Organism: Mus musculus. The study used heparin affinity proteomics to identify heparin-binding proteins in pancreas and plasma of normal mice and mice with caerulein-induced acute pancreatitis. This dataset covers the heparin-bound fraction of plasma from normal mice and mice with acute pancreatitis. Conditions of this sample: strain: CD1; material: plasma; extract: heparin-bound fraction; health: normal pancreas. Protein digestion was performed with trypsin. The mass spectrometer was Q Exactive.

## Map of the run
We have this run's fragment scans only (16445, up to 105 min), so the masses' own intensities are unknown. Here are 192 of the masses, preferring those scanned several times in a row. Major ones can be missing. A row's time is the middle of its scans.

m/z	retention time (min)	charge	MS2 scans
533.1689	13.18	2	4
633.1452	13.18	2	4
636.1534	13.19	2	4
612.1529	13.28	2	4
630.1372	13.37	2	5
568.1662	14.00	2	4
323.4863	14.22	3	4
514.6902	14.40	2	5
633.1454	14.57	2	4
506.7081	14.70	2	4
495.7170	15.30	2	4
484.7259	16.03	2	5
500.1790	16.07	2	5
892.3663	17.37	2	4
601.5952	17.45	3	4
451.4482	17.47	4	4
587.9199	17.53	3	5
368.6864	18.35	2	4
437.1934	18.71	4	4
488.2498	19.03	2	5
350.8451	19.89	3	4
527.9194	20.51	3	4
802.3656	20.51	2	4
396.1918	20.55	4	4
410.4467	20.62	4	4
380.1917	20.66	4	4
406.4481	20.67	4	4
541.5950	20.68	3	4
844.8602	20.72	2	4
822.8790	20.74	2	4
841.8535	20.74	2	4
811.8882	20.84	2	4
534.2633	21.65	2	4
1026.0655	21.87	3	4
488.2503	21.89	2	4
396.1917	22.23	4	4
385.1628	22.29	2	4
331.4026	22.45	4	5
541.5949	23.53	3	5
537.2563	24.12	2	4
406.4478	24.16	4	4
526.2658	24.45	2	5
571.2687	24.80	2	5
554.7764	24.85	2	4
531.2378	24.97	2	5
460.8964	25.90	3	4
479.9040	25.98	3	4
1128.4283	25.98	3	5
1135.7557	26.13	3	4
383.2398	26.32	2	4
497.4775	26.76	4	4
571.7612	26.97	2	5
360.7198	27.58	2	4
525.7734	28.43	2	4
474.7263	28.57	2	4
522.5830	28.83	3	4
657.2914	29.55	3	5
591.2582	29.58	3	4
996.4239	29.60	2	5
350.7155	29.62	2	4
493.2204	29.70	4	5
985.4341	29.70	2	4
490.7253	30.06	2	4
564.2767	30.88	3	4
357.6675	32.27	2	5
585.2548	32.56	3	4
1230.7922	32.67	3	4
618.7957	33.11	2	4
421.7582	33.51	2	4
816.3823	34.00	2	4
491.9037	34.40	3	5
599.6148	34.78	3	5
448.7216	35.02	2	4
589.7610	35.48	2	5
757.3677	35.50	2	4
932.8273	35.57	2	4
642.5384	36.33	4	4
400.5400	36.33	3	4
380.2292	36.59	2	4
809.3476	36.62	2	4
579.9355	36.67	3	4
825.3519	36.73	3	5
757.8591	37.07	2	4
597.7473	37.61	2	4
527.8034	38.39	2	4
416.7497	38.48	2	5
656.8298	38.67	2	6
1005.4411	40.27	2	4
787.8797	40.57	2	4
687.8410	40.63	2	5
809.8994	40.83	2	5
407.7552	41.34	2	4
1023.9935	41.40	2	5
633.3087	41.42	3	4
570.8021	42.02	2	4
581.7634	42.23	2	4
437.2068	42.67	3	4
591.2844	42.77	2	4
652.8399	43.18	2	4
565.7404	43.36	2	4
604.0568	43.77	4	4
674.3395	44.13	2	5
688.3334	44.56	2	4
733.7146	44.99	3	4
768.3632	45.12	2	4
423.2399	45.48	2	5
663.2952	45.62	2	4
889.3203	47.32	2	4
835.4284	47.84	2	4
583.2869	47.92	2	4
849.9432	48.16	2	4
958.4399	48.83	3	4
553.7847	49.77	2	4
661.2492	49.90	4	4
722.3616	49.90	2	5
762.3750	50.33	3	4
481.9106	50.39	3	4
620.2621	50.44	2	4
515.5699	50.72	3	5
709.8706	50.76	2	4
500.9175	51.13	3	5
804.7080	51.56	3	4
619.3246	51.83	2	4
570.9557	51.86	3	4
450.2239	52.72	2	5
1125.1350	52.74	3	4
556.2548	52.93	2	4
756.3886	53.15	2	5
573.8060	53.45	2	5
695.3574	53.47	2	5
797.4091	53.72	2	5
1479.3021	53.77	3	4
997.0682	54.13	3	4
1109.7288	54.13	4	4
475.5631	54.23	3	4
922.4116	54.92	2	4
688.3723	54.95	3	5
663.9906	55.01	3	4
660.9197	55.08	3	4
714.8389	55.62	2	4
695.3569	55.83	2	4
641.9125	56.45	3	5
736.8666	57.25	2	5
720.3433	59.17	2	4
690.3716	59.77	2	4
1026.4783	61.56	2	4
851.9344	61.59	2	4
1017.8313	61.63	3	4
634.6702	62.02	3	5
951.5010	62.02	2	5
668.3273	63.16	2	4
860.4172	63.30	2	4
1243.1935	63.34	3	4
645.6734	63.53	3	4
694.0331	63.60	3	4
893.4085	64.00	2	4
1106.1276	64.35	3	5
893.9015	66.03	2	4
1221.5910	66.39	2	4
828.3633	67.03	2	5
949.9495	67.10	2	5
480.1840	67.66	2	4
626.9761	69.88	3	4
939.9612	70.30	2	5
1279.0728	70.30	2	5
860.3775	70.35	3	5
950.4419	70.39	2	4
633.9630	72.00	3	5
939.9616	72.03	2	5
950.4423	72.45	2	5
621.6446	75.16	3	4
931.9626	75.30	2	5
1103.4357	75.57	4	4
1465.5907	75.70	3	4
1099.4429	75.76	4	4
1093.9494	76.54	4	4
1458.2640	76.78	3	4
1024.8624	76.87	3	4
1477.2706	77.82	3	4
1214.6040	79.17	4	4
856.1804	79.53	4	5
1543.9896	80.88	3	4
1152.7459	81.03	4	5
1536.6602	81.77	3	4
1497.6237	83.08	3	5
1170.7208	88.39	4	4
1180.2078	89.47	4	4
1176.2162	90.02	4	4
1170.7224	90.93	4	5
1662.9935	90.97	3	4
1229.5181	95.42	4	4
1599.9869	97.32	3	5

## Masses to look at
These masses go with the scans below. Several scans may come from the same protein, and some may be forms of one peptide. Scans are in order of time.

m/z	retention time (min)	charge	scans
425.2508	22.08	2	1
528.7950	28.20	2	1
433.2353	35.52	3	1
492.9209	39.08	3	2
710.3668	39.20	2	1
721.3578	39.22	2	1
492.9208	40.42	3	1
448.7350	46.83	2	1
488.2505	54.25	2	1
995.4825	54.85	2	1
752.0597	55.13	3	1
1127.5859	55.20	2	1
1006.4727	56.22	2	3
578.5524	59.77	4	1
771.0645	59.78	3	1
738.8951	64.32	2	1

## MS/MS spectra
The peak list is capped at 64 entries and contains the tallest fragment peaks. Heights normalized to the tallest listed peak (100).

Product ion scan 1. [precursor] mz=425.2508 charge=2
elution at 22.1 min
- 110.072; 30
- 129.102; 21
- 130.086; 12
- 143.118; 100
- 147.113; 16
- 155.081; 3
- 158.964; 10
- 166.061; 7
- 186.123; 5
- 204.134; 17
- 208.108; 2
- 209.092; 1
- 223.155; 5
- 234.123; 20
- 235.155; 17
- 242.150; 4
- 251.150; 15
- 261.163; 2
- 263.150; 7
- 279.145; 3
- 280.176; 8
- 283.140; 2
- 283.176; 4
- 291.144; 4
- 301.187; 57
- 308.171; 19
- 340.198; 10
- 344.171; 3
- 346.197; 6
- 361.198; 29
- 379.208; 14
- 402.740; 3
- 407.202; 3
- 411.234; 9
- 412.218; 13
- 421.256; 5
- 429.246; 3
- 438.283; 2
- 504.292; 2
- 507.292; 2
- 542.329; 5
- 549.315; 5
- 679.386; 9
Peak identities: 110.072 = immonium H; 129.102 = y1-H2O; 130.086 = y1-NH3; 143.118 = a1; 147.113 = y1; 155.081 = int PG; 186.123 = y2-H2O; 204.134 = y2; 223.155 = int HL-CO; 242.150 = int LQ; 251.150 = int HL; 280.176 = a2; 283.140 = int QPG; 283.176 = y3-H2O; 301.187 = y3; 308.171 = b2; 340.198 = y6²⁺; 379.208 = int HLQ; 411.234 = y4-H2O; 412.218 = y4-NH3; 421.256 = b3; 429.246 = y4; 542.329 = y5; 549.315 = b4; 679.386 = y6
Peptide candidates:
1) [+57.0215]-IHLQPGK (90%)

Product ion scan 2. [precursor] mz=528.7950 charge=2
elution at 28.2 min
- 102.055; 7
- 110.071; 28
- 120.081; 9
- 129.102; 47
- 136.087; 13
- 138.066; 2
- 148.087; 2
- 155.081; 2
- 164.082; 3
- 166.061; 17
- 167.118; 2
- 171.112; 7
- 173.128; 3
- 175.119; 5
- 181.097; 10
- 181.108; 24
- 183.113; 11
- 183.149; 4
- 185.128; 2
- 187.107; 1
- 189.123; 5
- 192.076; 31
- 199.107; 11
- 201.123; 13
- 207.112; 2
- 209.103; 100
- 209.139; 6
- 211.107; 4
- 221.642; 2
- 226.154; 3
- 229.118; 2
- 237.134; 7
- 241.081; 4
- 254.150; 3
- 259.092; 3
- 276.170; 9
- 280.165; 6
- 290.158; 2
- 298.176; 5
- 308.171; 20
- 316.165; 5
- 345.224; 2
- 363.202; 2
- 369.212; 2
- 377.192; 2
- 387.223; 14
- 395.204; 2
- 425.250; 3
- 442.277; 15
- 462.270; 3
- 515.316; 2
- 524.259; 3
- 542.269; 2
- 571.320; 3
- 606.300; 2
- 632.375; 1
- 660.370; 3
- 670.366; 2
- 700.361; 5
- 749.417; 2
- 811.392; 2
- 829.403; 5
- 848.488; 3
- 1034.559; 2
Peak identities: 110.071 = immonium H; 120.081 = immonium F; 171.112 = y2-H2O; 173.128 = int TV-CO; 181.097 = int PT-H2O; 181.108 = a2; 183.113 = int TV-H2O; 187.107 = int VS; 189.123 = y2; 199.107 = int PT; 201.123 = int TV; 209.103 = b2; 209.139 = int HV-CO; 226.154 = int KP; 237.134 = int HV; 276.170 = int FK; 280.165 = int PTV-H2O; 290.158 = b3-H2O; 298.176 = int PTV; 308.171 = b3; 363.202 = int SFK; 369.212 = y4-H2O; 377.192 = b4-H2O; 387.223 = y4; 395.204 = b4; 462.270 = int VSFK; 515.316 = y5; 524.259 = b5-H2O; 542.269 = b5; 670.366 = b6; 749.417 = y7; 848.488 = y8
Peptide candidates:
1) AHVSFKPTVA (99%)

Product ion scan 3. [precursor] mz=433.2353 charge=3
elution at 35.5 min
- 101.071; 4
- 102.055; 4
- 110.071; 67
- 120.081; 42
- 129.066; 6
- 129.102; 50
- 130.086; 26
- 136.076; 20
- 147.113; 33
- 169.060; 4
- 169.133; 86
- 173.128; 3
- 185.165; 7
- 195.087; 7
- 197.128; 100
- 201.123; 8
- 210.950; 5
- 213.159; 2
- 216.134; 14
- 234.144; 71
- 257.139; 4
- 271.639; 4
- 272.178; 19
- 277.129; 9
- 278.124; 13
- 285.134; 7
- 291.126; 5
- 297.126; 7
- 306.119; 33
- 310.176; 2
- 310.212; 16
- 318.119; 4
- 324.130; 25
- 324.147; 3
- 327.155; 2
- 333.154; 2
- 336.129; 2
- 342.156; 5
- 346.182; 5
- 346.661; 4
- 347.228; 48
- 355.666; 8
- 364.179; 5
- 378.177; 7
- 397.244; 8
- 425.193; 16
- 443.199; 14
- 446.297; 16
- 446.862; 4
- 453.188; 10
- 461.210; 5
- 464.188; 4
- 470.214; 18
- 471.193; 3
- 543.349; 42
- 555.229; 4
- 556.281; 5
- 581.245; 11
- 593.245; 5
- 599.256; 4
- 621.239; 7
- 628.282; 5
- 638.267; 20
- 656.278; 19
Peak identities: 101.071 = immonium Q; 102.055 = a1; 110.071 = immonium H; 120.081 = immonium F; 129.102 = y1-H2O; 130.086 = y1-NH3; 147.113 = y1; 169.060 = b2-H2O; 169.133 = int VP-CO; 173.128 = int IS-CO; 185.165 = int VI-CO; 195.087 = int GH; 197.128 = int VP; 201.123 = int IS; 213.159 = int VI; 216.134 = y2-H2O; 234.144 = y2; 257.139 = int HF-CO; 272.178 = y5²⁺; 285.134 = int HF; 291.126 = b5-H2O²⁺; 306.119 = b3-H2O; 310.212 = int PVI; 324.130 = b3; 333.154 = int FQG; 342.156 = int GHF; 347.228 = y3; 378.177 = b7²⁺; 397.244 = int PVIS; 443.199 = a4; 446.297 = y4; 453.188 = b4-H2O; 470.214 = int GHFQ; 471.193 = b4; 543.349 = y5; 581.245 = b5-H2O; 599.256 = b5; 628.282 = a6; 638.267 = b6-H2O; 656.278 = b6
Peptide candidates:
1) EGHFQGVPVISK (99%)

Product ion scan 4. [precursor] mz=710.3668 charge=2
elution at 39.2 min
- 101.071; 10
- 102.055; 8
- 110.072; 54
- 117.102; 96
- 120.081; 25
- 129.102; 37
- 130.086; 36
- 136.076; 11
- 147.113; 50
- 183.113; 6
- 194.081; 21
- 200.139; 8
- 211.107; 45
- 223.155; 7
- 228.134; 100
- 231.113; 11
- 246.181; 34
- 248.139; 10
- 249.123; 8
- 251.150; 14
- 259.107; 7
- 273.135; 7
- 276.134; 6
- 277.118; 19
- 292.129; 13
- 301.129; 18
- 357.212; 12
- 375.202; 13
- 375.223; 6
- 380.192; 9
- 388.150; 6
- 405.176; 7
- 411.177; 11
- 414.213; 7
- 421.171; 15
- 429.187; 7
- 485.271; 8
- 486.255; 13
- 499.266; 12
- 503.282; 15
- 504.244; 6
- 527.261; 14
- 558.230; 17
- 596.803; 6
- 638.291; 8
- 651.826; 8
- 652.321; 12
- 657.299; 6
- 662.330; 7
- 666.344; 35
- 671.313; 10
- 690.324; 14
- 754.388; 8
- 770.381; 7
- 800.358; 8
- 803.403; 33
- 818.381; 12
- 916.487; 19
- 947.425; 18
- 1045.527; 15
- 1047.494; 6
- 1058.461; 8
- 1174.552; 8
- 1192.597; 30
Peak identities: 101.071 = immonium Q; 102.055 = immonium E; 110.072 = immonium H; 120.081 = immonium F; 129.102 = y1-H2O; 130.086 = y1-NH3; 136.076 = immonium Y; 147.113 = y1; 200.139 = a2; 211.107 = b2-NH3; 223.155 = int LH-CO; 228.134 = b2; 246.181 = y2; 248.139 = int QF-CO; 249.123 = int FE-CO; 251.150 = int LH; 259.107 = int FE-H2O; 273.135 = int HY-CO; 276.134 = int QF; 277.118 = int FE; 292.129 = int YQ; 301.129 = int HY; 357.212 = y3-H2O; 375.202 = b3; 375.223 = y3; 380.192 = int ELH; 405.176 = int QFE; 414.213 = int LHY; 421.171 = int YQE; 429.187 = int HYQ; 485.271 = y4-H2O; 486.255 = y4-NH3; 503.282 = y4; 504.244 = b4; 527.261 = int FELH; 558.230 = int HYQE; 596.803 = y9²⁺; 651.826 = y10-H2O²⁺; 652.321 = y10-NH3²⁺; 666.344 = y5; 754.388 = b6; 803.403 = y6; 916.487 = y7; 1174.552 = b9; 1192.597 = y9
Peptide candidates:
1) VQFELHYQEVK (99%)

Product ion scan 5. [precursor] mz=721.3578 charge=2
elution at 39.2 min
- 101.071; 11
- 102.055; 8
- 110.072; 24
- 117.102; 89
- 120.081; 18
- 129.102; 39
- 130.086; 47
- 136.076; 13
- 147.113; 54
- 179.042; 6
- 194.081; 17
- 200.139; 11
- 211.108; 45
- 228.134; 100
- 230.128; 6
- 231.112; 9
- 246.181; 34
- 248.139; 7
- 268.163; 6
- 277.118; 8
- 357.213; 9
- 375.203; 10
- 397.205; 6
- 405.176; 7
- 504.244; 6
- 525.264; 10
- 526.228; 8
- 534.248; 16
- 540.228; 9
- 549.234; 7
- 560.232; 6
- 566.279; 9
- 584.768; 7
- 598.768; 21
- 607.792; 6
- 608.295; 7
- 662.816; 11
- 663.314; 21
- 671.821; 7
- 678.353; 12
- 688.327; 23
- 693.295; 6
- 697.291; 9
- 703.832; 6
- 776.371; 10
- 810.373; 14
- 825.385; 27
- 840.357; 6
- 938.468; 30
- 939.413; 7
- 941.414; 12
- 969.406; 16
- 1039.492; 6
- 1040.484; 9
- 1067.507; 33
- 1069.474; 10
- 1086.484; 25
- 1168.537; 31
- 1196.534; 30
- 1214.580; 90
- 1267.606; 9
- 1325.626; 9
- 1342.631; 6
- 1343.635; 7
Compared with scan 4, the neutral mass is about 21.98 Da heavier. The peaks in common include that scan's b2, b3, b4, y1 and y2. Moved by the same mass: scan 4's b9 to 1196.534, y3 to 397.205, y4 to 525.264, y5 to 688.327, y6 to 825.385.
Peak identities: 101.071 = immonium Q; 102.055 = immonium E; 110.072 = immonium H; 120.081 = immonium F; 129.102 = y1-H2O; 130.086 = y1-NH3; 136.076 = immonium Y; 147.113 = y1; 200.139 = a2; 211.108 = b2-NH3; 228.134 = b2; 246.181 = y2; 277.118 = int FE; 375.203 = b3; 397.205 = y3; 405.176 = int QFE; 504.244 = b4; 525.264 = y4; 598.768 = b9²⁺; 607.792 = y9²⁺; 608.295 = y9²⁺ iso1; 662.816 = y10-H2O²⁺; 663.314 = y10-NH3²⁺; 671.821 = y10²⁺; 688.327 = y5; 825.385 = y6; 938.468 = y7; 1067.507 = y8; 1168.537 = a9; 1196.534 = b9; 1214.580 = y9; 1342.631 = y10; 1343.635 = y10 iso1
Peptide candidates:
1) VQFELHYQEVK and a sodium ion in place of a proton (+21.982 Da), position not fixed by the fragments (90%)

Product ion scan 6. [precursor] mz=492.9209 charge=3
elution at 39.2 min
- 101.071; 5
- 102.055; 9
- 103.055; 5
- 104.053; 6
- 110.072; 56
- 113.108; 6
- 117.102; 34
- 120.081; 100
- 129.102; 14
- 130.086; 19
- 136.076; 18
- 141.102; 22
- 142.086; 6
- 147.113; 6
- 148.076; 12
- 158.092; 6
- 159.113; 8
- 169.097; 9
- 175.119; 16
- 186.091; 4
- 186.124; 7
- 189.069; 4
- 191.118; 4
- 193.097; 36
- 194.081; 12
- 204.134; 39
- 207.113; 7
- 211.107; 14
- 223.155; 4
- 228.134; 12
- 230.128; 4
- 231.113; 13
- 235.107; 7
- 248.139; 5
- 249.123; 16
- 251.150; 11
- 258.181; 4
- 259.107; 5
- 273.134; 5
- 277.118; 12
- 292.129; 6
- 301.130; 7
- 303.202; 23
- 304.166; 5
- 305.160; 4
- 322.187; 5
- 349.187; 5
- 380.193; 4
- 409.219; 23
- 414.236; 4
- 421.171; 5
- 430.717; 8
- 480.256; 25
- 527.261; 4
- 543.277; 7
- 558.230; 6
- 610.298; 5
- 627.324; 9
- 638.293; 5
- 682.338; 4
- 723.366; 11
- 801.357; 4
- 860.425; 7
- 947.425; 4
Peak identities: nothing assigned
Peptide candidates: unknown

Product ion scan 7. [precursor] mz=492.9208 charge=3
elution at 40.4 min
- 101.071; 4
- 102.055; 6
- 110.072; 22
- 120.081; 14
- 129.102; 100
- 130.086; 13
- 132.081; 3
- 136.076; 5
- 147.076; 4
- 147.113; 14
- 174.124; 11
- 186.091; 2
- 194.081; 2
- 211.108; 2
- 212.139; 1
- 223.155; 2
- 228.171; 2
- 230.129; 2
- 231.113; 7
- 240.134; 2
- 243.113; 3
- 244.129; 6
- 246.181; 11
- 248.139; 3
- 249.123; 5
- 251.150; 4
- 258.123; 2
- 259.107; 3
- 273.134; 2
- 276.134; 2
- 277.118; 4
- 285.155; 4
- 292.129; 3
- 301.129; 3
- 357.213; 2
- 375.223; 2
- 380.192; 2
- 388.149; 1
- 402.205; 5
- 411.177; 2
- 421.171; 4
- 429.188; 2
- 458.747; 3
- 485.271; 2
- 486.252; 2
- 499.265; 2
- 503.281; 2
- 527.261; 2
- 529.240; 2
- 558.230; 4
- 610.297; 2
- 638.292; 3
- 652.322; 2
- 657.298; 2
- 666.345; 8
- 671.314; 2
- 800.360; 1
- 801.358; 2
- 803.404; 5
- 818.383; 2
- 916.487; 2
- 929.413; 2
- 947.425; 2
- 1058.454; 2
Against scan 4, this peptide measures about 57.02 Da heavier. Recurring here: that scan's y1, y2, y3, y4, y5, y6 and y7. Shifted by that mass: that scan's b2 to 285.155.
Peak identities: 101.071 = immonium Q; 102.055 = immonium E; 110.072 = immonium H; 120.081 = immonium F; 129.102 = a1; 130.086 = y1-NH3; 136.076 = immonium Y; 147.113 = y1; 223.155 = int LH-CO; 228.171 = y2-H2O; 246.181 = y2; 248.139 = int QF-CO; 249.123 = int FE-CO; 251.150 = int LH; 259.107 = int FE-H2O; 273.134 = int HY-CO; 276.134 = int QF; 277.118 = int FE; 285.155 = b2; 292.129 = int YQ; 301.129 = int HY; 357.213 = y3-H2O; 375.223 = y3; 380.192 = int ELH; 402.205 = y6²⁺; 421.171 = int YQE; 429.188 = int HYQ; 458.747 = y7²⁺; 485.271 = y4-H2O; 486.252 = y4-NH3; 503.281 = y4; 527.261 = int FELH; 558.230 = int HYQE; 652.322 = y10-NH3²⁺; 666.345 = y5; 803.404 = y6; 916.487 = y7
Peptide candidates:
1) [+57.0215]-VQFELHYQEVK (70%)

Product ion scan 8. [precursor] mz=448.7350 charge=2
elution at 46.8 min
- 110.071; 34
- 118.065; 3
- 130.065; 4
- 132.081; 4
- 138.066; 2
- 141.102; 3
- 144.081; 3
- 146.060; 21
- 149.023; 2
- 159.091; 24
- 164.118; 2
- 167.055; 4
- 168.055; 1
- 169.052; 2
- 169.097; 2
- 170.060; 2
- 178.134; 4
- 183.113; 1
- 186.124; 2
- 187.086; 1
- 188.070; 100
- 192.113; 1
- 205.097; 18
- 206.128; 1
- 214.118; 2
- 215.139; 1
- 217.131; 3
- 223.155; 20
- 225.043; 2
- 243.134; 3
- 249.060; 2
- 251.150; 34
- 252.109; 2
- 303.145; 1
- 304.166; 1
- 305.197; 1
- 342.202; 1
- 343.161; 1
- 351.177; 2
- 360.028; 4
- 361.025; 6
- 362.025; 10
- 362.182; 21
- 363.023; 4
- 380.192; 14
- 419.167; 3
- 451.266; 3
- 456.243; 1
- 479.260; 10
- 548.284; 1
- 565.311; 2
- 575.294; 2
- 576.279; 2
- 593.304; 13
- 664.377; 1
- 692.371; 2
Peak identities: 110.071 = immonium H; 159.091 = immonium W; 186.124 = int VN-CO; 187.086 = y1-H2O; 205.097 = y1; 214.118 = int VN; 215.139 = int LE-CO; 223.155 = a2; 243.134 = int LE; 251.150 = b2; 304.166 = y2; 342.202 = int LEV; 343.161 = int EVN; 362.182 = b3-H2O; 380.192 = b3; 451.266 = a4; 456.243 = int LEVN; 479.260 = b4; 565.311 = a5; 575.294 = b5-H2O; 576.279 = b5-NH3; 593.304 = b5; 664.377 = a6; 692.371 = b6
Peptide candidates:
1) HLEVNVW (98%)

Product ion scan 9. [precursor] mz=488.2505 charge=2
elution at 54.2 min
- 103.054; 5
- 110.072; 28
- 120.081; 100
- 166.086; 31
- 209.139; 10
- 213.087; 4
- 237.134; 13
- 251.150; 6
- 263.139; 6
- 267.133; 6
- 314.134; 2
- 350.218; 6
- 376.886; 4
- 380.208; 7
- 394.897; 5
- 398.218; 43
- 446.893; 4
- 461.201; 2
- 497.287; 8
Peak identities: 110.072 = immonium H; 120.081 = immonium F; 166.086 = y1; 209.139 = int HV-CO; 213.087 = int PD; 237.134 = int HV; 251.150 = int LH; 267.133 = y2; 314.134 = int PDT; 350.218 = int LHV; 380.208 = b3-H2O; 398.218 = b3; 461.201 = y4-H2O; 497.287 = b4
Peptide candidates:
1) FLHVPDTF (98%)

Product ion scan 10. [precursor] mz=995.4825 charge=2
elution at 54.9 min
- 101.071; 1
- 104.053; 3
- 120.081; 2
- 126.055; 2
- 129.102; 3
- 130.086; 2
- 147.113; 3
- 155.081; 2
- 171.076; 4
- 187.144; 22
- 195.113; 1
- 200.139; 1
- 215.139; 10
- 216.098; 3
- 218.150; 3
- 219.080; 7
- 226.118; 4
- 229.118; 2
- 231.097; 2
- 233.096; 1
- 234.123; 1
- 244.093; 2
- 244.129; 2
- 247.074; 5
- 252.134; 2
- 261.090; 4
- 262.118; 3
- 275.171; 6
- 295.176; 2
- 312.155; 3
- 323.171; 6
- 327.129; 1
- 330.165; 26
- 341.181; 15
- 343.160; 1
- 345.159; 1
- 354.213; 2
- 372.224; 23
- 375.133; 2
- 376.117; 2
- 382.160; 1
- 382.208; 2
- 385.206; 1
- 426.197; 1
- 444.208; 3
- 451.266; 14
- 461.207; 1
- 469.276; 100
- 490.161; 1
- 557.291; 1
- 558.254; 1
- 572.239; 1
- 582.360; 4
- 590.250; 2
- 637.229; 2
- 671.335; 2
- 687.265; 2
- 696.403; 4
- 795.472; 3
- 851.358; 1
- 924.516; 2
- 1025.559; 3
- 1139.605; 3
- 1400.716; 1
Peak identities: 104.053 = immonium M; 120.081 = immonium F; 129.102 = y1-H2O; 130.086 = y1-NH3; 147.113 = y1; 155.081 = int PG; 187.144 = a2; 195.113 = int PP; 200.139 = y2-H2O; 215.139 = b2; 216.098 = int NT; 218.150 = y2; 219.080 = int DM-CO; 226.118 = int PGA; 229.118 = int LD; 231.097 = int TE; 233.096 = int ME-CO; 234.123 = int NF-CO; 244.093 = int EN; 247.074 = int DM; 252.134 = int PPG; 261.090 = int ME; 262.118 = int NF; 275.171 = y3; 312.155 = b3-H2O; 323.171 = int PPGA; 330.165 = b3; 343.160 = int EVN; 354.213 = y4-H2O; 372.224 = y4; 375.133 = int MEN; 376.117 = int DME; 444.208 = int NTEV; 461.207 = b4; 469.276 = y5; 490.161 = int DMEN; 572.239 = b5-H2O; 582.360 = y6; 590.250 = b5; 687.265 = b6-NH3; 696.403 = y7; 795.472 = y8; 851.358 = b7; 924.516 = y9; 1025.559 = y10; 1139.605 = y11; 1400.716 = y13
Peptide candidates:
1) TLDMENFNTEVNIPPGAK (99%)

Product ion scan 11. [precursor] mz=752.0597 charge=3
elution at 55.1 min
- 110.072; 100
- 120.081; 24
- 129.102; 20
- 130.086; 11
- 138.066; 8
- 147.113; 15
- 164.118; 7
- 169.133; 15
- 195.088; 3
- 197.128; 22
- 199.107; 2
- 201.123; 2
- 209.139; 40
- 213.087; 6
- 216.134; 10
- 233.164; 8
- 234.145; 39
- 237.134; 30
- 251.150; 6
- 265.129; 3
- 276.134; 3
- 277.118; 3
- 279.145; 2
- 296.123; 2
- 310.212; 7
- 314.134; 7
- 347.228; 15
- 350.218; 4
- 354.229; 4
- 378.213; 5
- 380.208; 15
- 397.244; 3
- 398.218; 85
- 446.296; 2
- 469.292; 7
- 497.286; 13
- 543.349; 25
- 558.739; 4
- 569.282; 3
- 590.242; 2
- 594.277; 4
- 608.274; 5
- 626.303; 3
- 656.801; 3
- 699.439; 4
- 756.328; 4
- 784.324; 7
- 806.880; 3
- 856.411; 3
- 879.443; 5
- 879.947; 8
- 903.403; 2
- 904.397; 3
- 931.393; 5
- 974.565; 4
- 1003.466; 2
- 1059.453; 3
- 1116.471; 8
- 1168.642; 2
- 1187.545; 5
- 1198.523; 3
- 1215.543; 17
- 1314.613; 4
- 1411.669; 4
Against scan 3, the neutral mass is about 956.47 Da heavier. The peaks in common include scan 3's y1, y2, y3, y4 and y5. Shifted by that mass, divided by the ion's charge: that scan's b7²⁺ to 856.411 (b15²⁺ here).
Peak identities: 110.072 = immonium H; 120.081 = immonium F; 129.102 = y1-H2O; 130.086 = y1-NH3; 147.113 = y1; 169.133 = int VP-CO; 195.088 = int GH; 197.128 = int VP; 201.123 = int IS; 209.139 = int HV-CO; 213.087 = int PD; 216.134 = y2-H2O; 233.164 = a2; 234.145 = y2; 237.134 = int HV; 251.150 = int LH; 276.134 = int FQ; 277.118 = int FE; 296.123 = int PDT-H2O; 310.212 = int PVI; 314.134 = int PDT; 347.228 = y3; 350.218 = int LHV; 380.208 = b3-H2O; 397.244 = int PVIS; 398.218 = b3; 446.296 = y4; 469.292 = a4; 497.286 = b4; 543.349 = y5; 590.242 = int PDTFE; 699.439 = y7; 806.880 = b14²⁺; 856.411 = b15²⁺; 879.443 = y16²⁺; 879.947 = y16²⁺ iso1; 974.565 = y9; 1168.642 = y11
Peptide candidates:
1) FLHVPDTFEGHFQGVPVISK (99%)

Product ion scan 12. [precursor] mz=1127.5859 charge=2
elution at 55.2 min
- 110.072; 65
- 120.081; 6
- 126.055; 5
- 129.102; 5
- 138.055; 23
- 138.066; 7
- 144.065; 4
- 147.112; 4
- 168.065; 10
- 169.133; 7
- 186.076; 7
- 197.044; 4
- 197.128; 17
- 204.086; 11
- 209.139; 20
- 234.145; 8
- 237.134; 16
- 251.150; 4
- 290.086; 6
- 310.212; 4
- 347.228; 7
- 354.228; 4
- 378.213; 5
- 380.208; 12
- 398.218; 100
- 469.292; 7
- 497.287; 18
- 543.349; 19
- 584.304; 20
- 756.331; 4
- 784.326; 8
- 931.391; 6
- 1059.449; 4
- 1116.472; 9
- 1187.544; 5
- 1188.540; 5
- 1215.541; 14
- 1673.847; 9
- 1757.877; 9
Same neutral mass as scan 11, at another charge and at about the same time. Recurring here: scan 11's b3, b4, y1, y2, y3 and y5.
Peak identities: 110.072 = immonium H; 120.081 = immonium F; 129.102 = y1-H2O; 147.112 = y1; 169.133 = int VP-CO; 197.128 = int VP; 209.139 = int HV-CO; 234.145 = y2; 237.134 = int HV; 251.150 = int LH; 310.212 = int PVI; 347.228 = y3; 380.208 = b3-H2O; 398.218 = b3; 469.292 = a4; 497.287 = b4; 543.349 = y5; 1757.877 = y16
Peptide candidates:
1) FLHVPDTFEGHFQGVPVISK (90%)

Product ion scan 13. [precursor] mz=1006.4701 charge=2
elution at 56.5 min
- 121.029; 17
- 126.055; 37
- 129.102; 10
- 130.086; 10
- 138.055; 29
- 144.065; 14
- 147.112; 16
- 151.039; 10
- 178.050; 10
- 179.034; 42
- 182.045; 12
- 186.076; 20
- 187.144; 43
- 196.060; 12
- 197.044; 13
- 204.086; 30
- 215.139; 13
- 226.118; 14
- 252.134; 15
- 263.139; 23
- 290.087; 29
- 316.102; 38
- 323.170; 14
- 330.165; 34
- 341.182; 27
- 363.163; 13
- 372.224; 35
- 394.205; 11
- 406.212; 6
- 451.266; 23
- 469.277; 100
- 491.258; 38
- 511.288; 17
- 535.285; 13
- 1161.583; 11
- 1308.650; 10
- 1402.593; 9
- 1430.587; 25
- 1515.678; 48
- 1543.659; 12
Peak identities: 129.102 = y1-H2O; 130.086 = y1-NH3; 147.112 = y1; 187.144 = a2; 215.139 = b2; 226.118 = int PGA; 252.134 = int PPG; 323.170 = int PPGA; 330.165 = b3; 363.163 = int FNT; 372.224 = y4; 469.277 = y5; 1161.583 = y11; 1308.650 = y12; 1402.593 = a12; 1430.587 = b12; 1515.678 = a13; 1543.659 = b13
Peptide candidates:
1) TLDMENFNTEVNIPPGAK and a sodium ion in place of a proton (+21.982 Da), position not fixed by the fragments (40%)

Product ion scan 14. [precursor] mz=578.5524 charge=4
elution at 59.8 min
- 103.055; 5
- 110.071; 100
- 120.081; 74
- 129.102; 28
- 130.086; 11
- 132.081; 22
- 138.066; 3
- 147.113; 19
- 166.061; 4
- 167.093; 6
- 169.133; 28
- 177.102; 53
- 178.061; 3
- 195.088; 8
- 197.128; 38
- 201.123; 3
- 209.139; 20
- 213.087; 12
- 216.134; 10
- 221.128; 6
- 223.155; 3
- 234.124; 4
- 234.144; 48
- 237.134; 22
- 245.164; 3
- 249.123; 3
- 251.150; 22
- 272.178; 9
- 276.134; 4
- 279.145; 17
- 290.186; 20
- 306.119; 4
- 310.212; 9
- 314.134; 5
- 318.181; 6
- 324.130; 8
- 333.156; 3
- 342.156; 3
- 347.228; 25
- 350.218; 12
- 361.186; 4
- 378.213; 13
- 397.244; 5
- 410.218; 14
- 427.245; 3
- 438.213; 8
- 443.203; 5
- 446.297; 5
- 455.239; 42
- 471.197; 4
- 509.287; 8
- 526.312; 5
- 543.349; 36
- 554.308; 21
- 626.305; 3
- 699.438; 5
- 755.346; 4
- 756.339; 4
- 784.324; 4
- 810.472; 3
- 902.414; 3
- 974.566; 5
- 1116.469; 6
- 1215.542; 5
Compared with scan 11, the neutral mass is about 57.02 Da heavier. Shared peaks include that scan's y1, y2, y3, y4, y5, y7 and y9. Moved by the same mass: scan 11's b3 to 455.239, b4 to 554.308.
Peak identities: 110.071 = immonium H; 120.081 = immonium F; 129.102 = y1-H2O; 130.086 = y1-NH3; 147.113 = y1; 167.093 = int GH-CO; 169.133 = int VP-CO; 177.102 = a1; 195.088 = int GH; 197.128 = int VP; 201.123 = int IS; 209.139 = int HV-CO; 213.087 = int PD; 216.134 = y2-H2O; 221.128 = int TF-CO; 223.155 = int LH-CO; 234.144 = y2; 237.134 = int HV; 249.123 = int TF; 251.150 = int LH; 272.178 = y5²⁺; 276.134 = int FQ; 290.186 = a2; 306.119 = int EGH-H2O; 310.212 = int PVI; 314.134 = int PDT; 318.181 = b2; 324.130 = int EGH; 333.156 = int FQG; 342.156 = int GHF; 347.228 = y3; 350.218 = int LHV; 397.244 = int PVIS; 427.245 = a3; 446.297 = y4; 455.239 = b3; 471.197 = int FEGH; 526.312 = a4; 543.349 = y5; 554.308 = b4; 699.438 = y7; 810.472 = y8-NH3; 974.566 = y9
Peptide candidates:
1) [+57.0215]-FLHVPDTFEGHFQGVPVISK (70%)

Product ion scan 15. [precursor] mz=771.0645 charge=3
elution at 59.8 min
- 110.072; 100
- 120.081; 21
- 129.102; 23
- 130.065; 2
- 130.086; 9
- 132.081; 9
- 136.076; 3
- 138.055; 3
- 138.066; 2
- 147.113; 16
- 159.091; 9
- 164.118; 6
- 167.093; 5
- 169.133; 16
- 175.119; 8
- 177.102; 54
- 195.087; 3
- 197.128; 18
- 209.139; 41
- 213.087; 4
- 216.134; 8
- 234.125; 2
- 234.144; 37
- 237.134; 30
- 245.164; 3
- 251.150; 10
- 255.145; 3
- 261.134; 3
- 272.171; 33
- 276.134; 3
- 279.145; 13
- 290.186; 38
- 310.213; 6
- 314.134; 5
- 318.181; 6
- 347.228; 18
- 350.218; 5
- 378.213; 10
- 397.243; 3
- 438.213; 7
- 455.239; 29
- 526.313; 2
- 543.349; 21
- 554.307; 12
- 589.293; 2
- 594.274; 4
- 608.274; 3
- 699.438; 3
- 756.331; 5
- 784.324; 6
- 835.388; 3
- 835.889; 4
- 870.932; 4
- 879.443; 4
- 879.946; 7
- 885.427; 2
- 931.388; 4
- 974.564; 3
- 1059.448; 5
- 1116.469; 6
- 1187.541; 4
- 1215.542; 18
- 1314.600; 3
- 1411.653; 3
Against scan 11, the neutral mass is about 57.01 Da heavier. Shared peaks include that scan's y1, y2, y3, y5, y7, y9 and y16²⁺. Moved by the same mass, divided by the ion's charge: that scan's b3 to 455.239, b4 to 554.307, b14²⁺ to 835.388.
Peak identities: 110.072 = immonium H; 120.081 = immonium F; 129.102 = y1-H2O; 130.086 = y1-NH3; 147.113 = y1; 167.093 = int GH-CO; 169.133 = int VP-CO; 177.102 = a1; 195.087 = int GH; 197.128 = int VP; 209.139 = int HV-CO; 213.087 = int PD; 216.134 = y2-H2O; 234.144 = y2; 237.134 = int HV; 251.150 = int LH; 276.134 = int FQ; 290.186 = a2; 310.213 = int PVI; 314.134 = int PDT; 318.181 = b2; 347.228 = y3; 350.218 = int LHV; 397.243 = int PVIS; 455.239 = b3; 526.313 = a4; 543.349 = y5; 554.307 = b4; 699.438 = y7; 835.388 = b14²⁺; 835.889 = b14²⁺ iso1; 870.932 = y16-NH3²⁺; 879.443 = y16²⁺; 879.946 = y16²⁺ iso1; 974.564 = y9
Peptide candidates:
1) [+57.0215]-FLHVPDTFEGHFQGVPVISK (65%)

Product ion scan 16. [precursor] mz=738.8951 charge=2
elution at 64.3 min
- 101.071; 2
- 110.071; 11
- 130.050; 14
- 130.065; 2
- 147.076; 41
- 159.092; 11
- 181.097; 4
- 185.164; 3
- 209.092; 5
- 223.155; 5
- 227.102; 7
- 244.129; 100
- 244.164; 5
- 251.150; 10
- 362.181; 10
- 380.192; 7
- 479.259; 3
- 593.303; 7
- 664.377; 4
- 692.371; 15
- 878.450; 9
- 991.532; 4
Compared with scan 8, this peptide measures about 580.32 Da heavier. Shared peaks include that scan's b2, b3, b4, b5 and b6.
Peak identities: 101.071 = immonium Q; 110.071 = immonium H; 130.050 = y1-NH3; 147.076 = y1; 159.092 = immonium W; 223.155 = a2; 227.102 = y2-NH3; 244.129 = y2; 251.150 = b2; 362.181 = b3-H2O; 380.192 = b3; 479.259 = b4; 593.303 = b5; 664.377 = a6; 692.371 = b6; 878.450 = b7; 991.532 = b8
Peptide candidates:
1) HLEVNVWIIEPQ (99%)

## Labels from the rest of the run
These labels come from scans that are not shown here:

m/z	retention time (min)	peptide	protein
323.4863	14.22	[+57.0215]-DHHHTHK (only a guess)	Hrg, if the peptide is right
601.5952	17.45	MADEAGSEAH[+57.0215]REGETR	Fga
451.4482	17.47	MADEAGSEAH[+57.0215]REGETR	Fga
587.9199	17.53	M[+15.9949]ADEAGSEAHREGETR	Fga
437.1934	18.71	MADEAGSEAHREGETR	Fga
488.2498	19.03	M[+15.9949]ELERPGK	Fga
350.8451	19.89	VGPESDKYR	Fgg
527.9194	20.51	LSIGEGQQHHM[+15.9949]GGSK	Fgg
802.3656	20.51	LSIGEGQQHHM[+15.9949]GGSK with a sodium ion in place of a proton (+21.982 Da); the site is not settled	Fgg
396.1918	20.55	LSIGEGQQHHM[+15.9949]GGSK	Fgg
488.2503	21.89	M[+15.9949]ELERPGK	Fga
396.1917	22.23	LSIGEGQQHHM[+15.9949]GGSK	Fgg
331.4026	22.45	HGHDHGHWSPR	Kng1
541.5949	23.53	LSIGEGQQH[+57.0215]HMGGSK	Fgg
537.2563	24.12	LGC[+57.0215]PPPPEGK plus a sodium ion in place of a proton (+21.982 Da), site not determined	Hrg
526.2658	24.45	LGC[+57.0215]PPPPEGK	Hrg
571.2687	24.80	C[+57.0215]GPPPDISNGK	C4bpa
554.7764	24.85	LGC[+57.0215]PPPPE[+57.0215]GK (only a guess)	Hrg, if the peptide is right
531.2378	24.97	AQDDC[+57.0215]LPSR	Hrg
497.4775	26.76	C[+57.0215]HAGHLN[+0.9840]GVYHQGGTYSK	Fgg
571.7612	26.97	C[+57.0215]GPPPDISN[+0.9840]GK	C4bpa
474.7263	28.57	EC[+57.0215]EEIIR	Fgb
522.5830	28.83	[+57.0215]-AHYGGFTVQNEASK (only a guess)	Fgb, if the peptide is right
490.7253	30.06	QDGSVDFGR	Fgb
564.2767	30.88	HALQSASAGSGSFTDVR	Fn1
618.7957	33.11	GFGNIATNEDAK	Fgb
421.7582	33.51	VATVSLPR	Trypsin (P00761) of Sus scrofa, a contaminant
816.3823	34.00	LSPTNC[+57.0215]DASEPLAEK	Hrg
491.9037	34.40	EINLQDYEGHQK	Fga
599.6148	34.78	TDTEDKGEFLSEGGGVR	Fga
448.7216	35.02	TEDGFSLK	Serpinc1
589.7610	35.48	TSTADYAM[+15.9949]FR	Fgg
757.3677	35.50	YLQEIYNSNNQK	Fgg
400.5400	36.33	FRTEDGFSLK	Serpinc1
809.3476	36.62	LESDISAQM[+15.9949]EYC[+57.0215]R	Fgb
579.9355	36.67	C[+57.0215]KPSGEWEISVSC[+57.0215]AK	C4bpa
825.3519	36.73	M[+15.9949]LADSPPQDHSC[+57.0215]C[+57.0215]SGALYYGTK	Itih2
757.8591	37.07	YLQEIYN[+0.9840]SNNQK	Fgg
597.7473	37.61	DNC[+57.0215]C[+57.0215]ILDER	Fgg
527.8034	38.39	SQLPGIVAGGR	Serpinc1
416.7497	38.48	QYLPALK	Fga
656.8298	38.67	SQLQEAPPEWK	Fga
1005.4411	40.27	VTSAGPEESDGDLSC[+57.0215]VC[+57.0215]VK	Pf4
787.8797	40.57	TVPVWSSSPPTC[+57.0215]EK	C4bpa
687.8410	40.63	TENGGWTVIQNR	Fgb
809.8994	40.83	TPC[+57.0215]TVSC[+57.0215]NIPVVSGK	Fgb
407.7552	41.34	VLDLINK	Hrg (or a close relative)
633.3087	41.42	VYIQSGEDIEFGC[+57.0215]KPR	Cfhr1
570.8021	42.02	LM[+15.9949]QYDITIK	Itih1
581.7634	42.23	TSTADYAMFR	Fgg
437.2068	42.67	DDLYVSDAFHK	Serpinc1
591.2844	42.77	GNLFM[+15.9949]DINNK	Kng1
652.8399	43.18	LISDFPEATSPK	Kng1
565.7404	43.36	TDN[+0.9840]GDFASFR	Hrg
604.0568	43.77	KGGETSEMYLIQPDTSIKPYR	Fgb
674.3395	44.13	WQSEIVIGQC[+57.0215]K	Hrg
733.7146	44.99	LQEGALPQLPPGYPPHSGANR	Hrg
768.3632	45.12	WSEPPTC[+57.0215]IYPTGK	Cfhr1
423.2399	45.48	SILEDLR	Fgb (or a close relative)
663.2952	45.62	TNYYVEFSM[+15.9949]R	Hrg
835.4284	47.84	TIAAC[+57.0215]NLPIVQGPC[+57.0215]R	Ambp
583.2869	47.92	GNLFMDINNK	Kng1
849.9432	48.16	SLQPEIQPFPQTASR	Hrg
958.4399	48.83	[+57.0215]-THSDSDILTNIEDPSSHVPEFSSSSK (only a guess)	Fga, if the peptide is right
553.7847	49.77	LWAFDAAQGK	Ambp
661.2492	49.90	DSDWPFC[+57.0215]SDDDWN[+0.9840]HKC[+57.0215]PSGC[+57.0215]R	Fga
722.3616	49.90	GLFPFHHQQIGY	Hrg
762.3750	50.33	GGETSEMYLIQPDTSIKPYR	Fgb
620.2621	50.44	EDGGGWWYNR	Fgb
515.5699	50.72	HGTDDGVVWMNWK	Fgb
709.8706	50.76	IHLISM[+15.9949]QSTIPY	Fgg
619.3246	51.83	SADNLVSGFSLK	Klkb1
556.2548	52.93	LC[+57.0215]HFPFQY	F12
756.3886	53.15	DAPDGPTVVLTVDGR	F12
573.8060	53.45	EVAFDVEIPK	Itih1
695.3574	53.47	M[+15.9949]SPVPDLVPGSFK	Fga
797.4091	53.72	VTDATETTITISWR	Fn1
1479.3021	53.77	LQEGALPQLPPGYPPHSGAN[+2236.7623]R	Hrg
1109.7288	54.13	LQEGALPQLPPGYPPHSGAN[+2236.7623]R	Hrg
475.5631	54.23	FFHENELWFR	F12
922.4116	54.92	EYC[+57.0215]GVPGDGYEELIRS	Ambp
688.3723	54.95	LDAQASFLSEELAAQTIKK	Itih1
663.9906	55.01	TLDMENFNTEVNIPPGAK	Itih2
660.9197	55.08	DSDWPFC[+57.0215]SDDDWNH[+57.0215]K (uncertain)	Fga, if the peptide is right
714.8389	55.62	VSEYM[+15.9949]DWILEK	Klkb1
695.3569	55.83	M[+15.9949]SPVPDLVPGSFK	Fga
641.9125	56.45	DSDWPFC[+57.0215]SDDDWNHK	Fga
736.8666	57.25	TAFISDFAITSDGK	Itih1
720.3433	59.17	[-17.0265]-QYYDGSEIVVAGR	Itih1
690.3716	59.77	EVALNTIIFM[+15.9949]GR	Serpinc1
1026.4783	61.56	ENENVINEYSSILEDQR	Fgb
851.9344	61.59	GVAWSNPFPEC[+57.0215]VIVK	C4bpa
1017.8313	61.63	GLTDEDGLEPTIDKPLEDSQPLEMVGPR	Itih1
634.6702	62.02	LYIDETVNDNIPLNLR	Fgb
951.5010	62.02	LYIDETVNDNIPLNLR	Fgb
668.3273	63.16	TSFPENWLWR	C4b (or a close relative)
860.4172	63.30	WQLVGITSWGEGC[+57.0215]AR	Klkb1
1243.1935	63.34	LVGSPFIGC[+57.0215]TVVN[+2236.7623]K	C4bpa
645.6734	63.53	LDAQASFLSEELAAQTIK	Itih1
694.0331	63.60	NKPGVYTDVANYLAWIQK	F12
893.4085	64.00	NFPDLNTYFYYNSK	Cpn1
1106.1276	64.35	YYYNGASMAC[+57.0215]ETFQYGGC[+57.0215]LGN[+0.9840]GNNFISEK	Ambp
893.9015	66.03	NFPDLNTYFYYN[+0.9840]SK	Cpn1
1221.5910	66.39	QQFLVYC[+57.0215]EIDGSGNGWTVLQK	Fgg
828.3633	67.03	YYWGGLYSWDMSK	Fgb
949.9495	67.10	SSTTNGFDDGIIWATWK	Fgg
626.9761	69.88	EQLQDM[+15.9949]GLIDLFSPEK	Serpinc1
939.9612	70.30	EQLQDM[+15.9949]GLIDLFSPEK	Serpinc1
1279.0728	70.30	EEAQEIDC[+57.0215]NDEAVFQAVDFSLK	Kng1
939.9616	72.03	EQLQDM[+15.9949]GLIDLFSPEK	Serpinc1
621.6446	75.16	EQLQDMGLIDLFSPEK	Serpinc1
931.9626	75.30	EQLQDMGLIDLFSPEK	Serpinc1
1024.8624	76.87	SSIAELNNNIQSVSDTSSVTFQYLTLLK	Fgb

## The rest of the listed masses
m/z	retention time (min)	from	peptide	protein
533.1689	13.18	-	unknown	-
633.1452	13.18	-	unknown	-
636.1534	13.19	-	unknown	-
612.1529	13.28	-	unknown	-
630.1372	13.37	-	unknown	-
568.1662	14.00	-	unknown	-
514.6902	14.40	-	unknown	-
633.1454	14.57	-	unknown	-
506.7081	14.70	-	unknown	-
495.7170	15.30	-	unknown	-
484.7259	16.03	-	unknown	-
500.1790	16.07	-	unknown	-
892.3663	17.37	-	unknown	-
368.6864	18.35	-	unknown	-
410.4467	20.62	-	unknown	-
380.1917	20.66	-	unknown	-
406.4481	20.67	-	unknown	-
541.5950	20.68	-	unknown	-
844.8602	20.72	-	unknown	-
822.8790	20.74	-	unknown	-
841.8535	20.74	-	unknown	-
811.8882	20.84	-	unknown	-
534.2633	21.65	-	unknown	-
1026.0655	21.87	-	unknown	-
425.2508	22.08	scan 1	[+57.0215]-IHLQPGK	Itih2
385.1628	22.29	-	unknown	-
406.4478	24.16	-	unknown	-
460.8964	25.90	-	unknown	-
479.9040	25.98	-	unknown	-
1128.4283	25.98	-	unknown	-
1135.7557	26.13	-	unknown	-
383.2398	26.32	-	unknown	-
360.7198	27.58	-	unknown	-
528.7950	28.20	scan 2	AHVSFKPTVA	Itih2
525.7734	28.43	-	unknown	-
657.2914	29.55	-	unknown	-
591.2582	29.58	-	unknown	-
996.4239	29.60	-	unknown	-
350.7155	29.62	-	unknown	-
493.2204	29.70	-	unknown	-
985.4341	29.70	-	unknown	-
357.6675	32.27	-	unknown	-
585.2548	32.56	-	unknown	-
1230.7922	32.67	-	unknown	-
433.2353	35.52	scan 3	EGHFQGVPVISK	Itih2
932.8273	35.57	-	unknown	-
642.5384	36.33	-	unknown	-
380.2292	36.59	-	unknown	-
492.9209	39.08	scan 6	unknown	-
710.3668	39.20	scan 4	VQFELHYQEVK	Itih2
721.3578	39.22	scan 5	VQFELHYQEVK with a sodium ion in place of a proton (+21.982 Da) (unlocalised)	Itih2
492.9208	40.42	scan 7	[+57.0215]-VQFELHYQEVK (uncertain)	Itih2, if the peptide is right
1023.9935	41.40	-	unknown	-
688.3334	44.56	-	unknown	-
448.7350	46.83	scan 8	HLEVNVW	Itih2
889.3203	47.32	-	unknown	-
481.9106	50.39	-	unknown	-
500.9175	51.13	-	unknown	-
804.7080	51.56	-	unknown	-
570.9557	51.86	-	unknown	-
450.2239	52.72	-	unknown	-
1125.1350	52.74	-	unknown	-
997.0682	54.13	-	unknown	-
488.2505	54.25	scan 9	FLHVPDTF	Itih2
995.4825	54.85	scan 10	TLDMENFNTEVNIPPGAK	Itih2
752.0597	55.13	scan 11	FLHVPDTFEGHFQGVPVISK	Itih2
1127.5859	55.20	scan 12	FLHVPDTFEGHFQGVPVISK	Itih2
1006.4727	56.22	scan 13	TLDMENFNTEVNIPPGAK + a sodium ion in place of a proton (+21.982 Da) (site open) (only a guess)	Itih2, if the peptide is right
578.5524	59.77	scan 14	[+57.0215]-FLHVPDTFEGHFQGVPVISK (uncertain)	Itih2, if the peptide is right
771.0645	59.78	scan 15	[+57.0215]-FLHVPDTFEGHFQGVPVISK (uncertain)	Itih2, if the peptide is right
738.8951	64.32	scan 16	HLEVNVWIIEPQ	Itih2
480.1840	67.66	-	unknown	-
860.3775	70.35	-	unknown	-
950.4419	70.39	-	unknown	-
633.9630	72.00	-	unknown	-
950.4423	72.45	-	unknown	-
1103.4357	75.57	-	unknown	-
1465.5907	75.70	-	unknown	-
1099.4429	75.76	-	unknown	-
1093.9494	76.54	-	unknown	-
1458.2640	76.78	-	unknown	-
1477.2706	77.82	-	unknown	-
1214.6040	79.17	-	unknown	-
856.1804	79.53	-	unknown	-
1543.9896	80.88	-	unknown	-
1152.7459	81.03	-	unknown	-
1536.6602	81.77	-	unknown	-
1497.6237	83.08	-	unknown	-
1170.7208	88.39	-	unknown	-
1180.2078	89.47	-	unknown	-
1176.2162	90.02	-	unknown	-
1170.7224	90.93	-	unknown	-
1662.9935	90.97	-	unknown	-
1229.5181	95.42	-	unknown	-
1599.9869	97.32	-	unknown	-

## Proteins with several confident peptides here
- Scans 1, 2, 3, 4, 5, 8, 9, 10, 11, 12 and 16: 9 peptides of Inter-alpha-trypsin inhibitor heavy chain H2 (Itih2, Q61703). These scans cover residues 159-187, 198-204, 208-219, 223-242 and 247-256 of its 946 residues. Scans 7, 13, 14 and 15 may belong here too.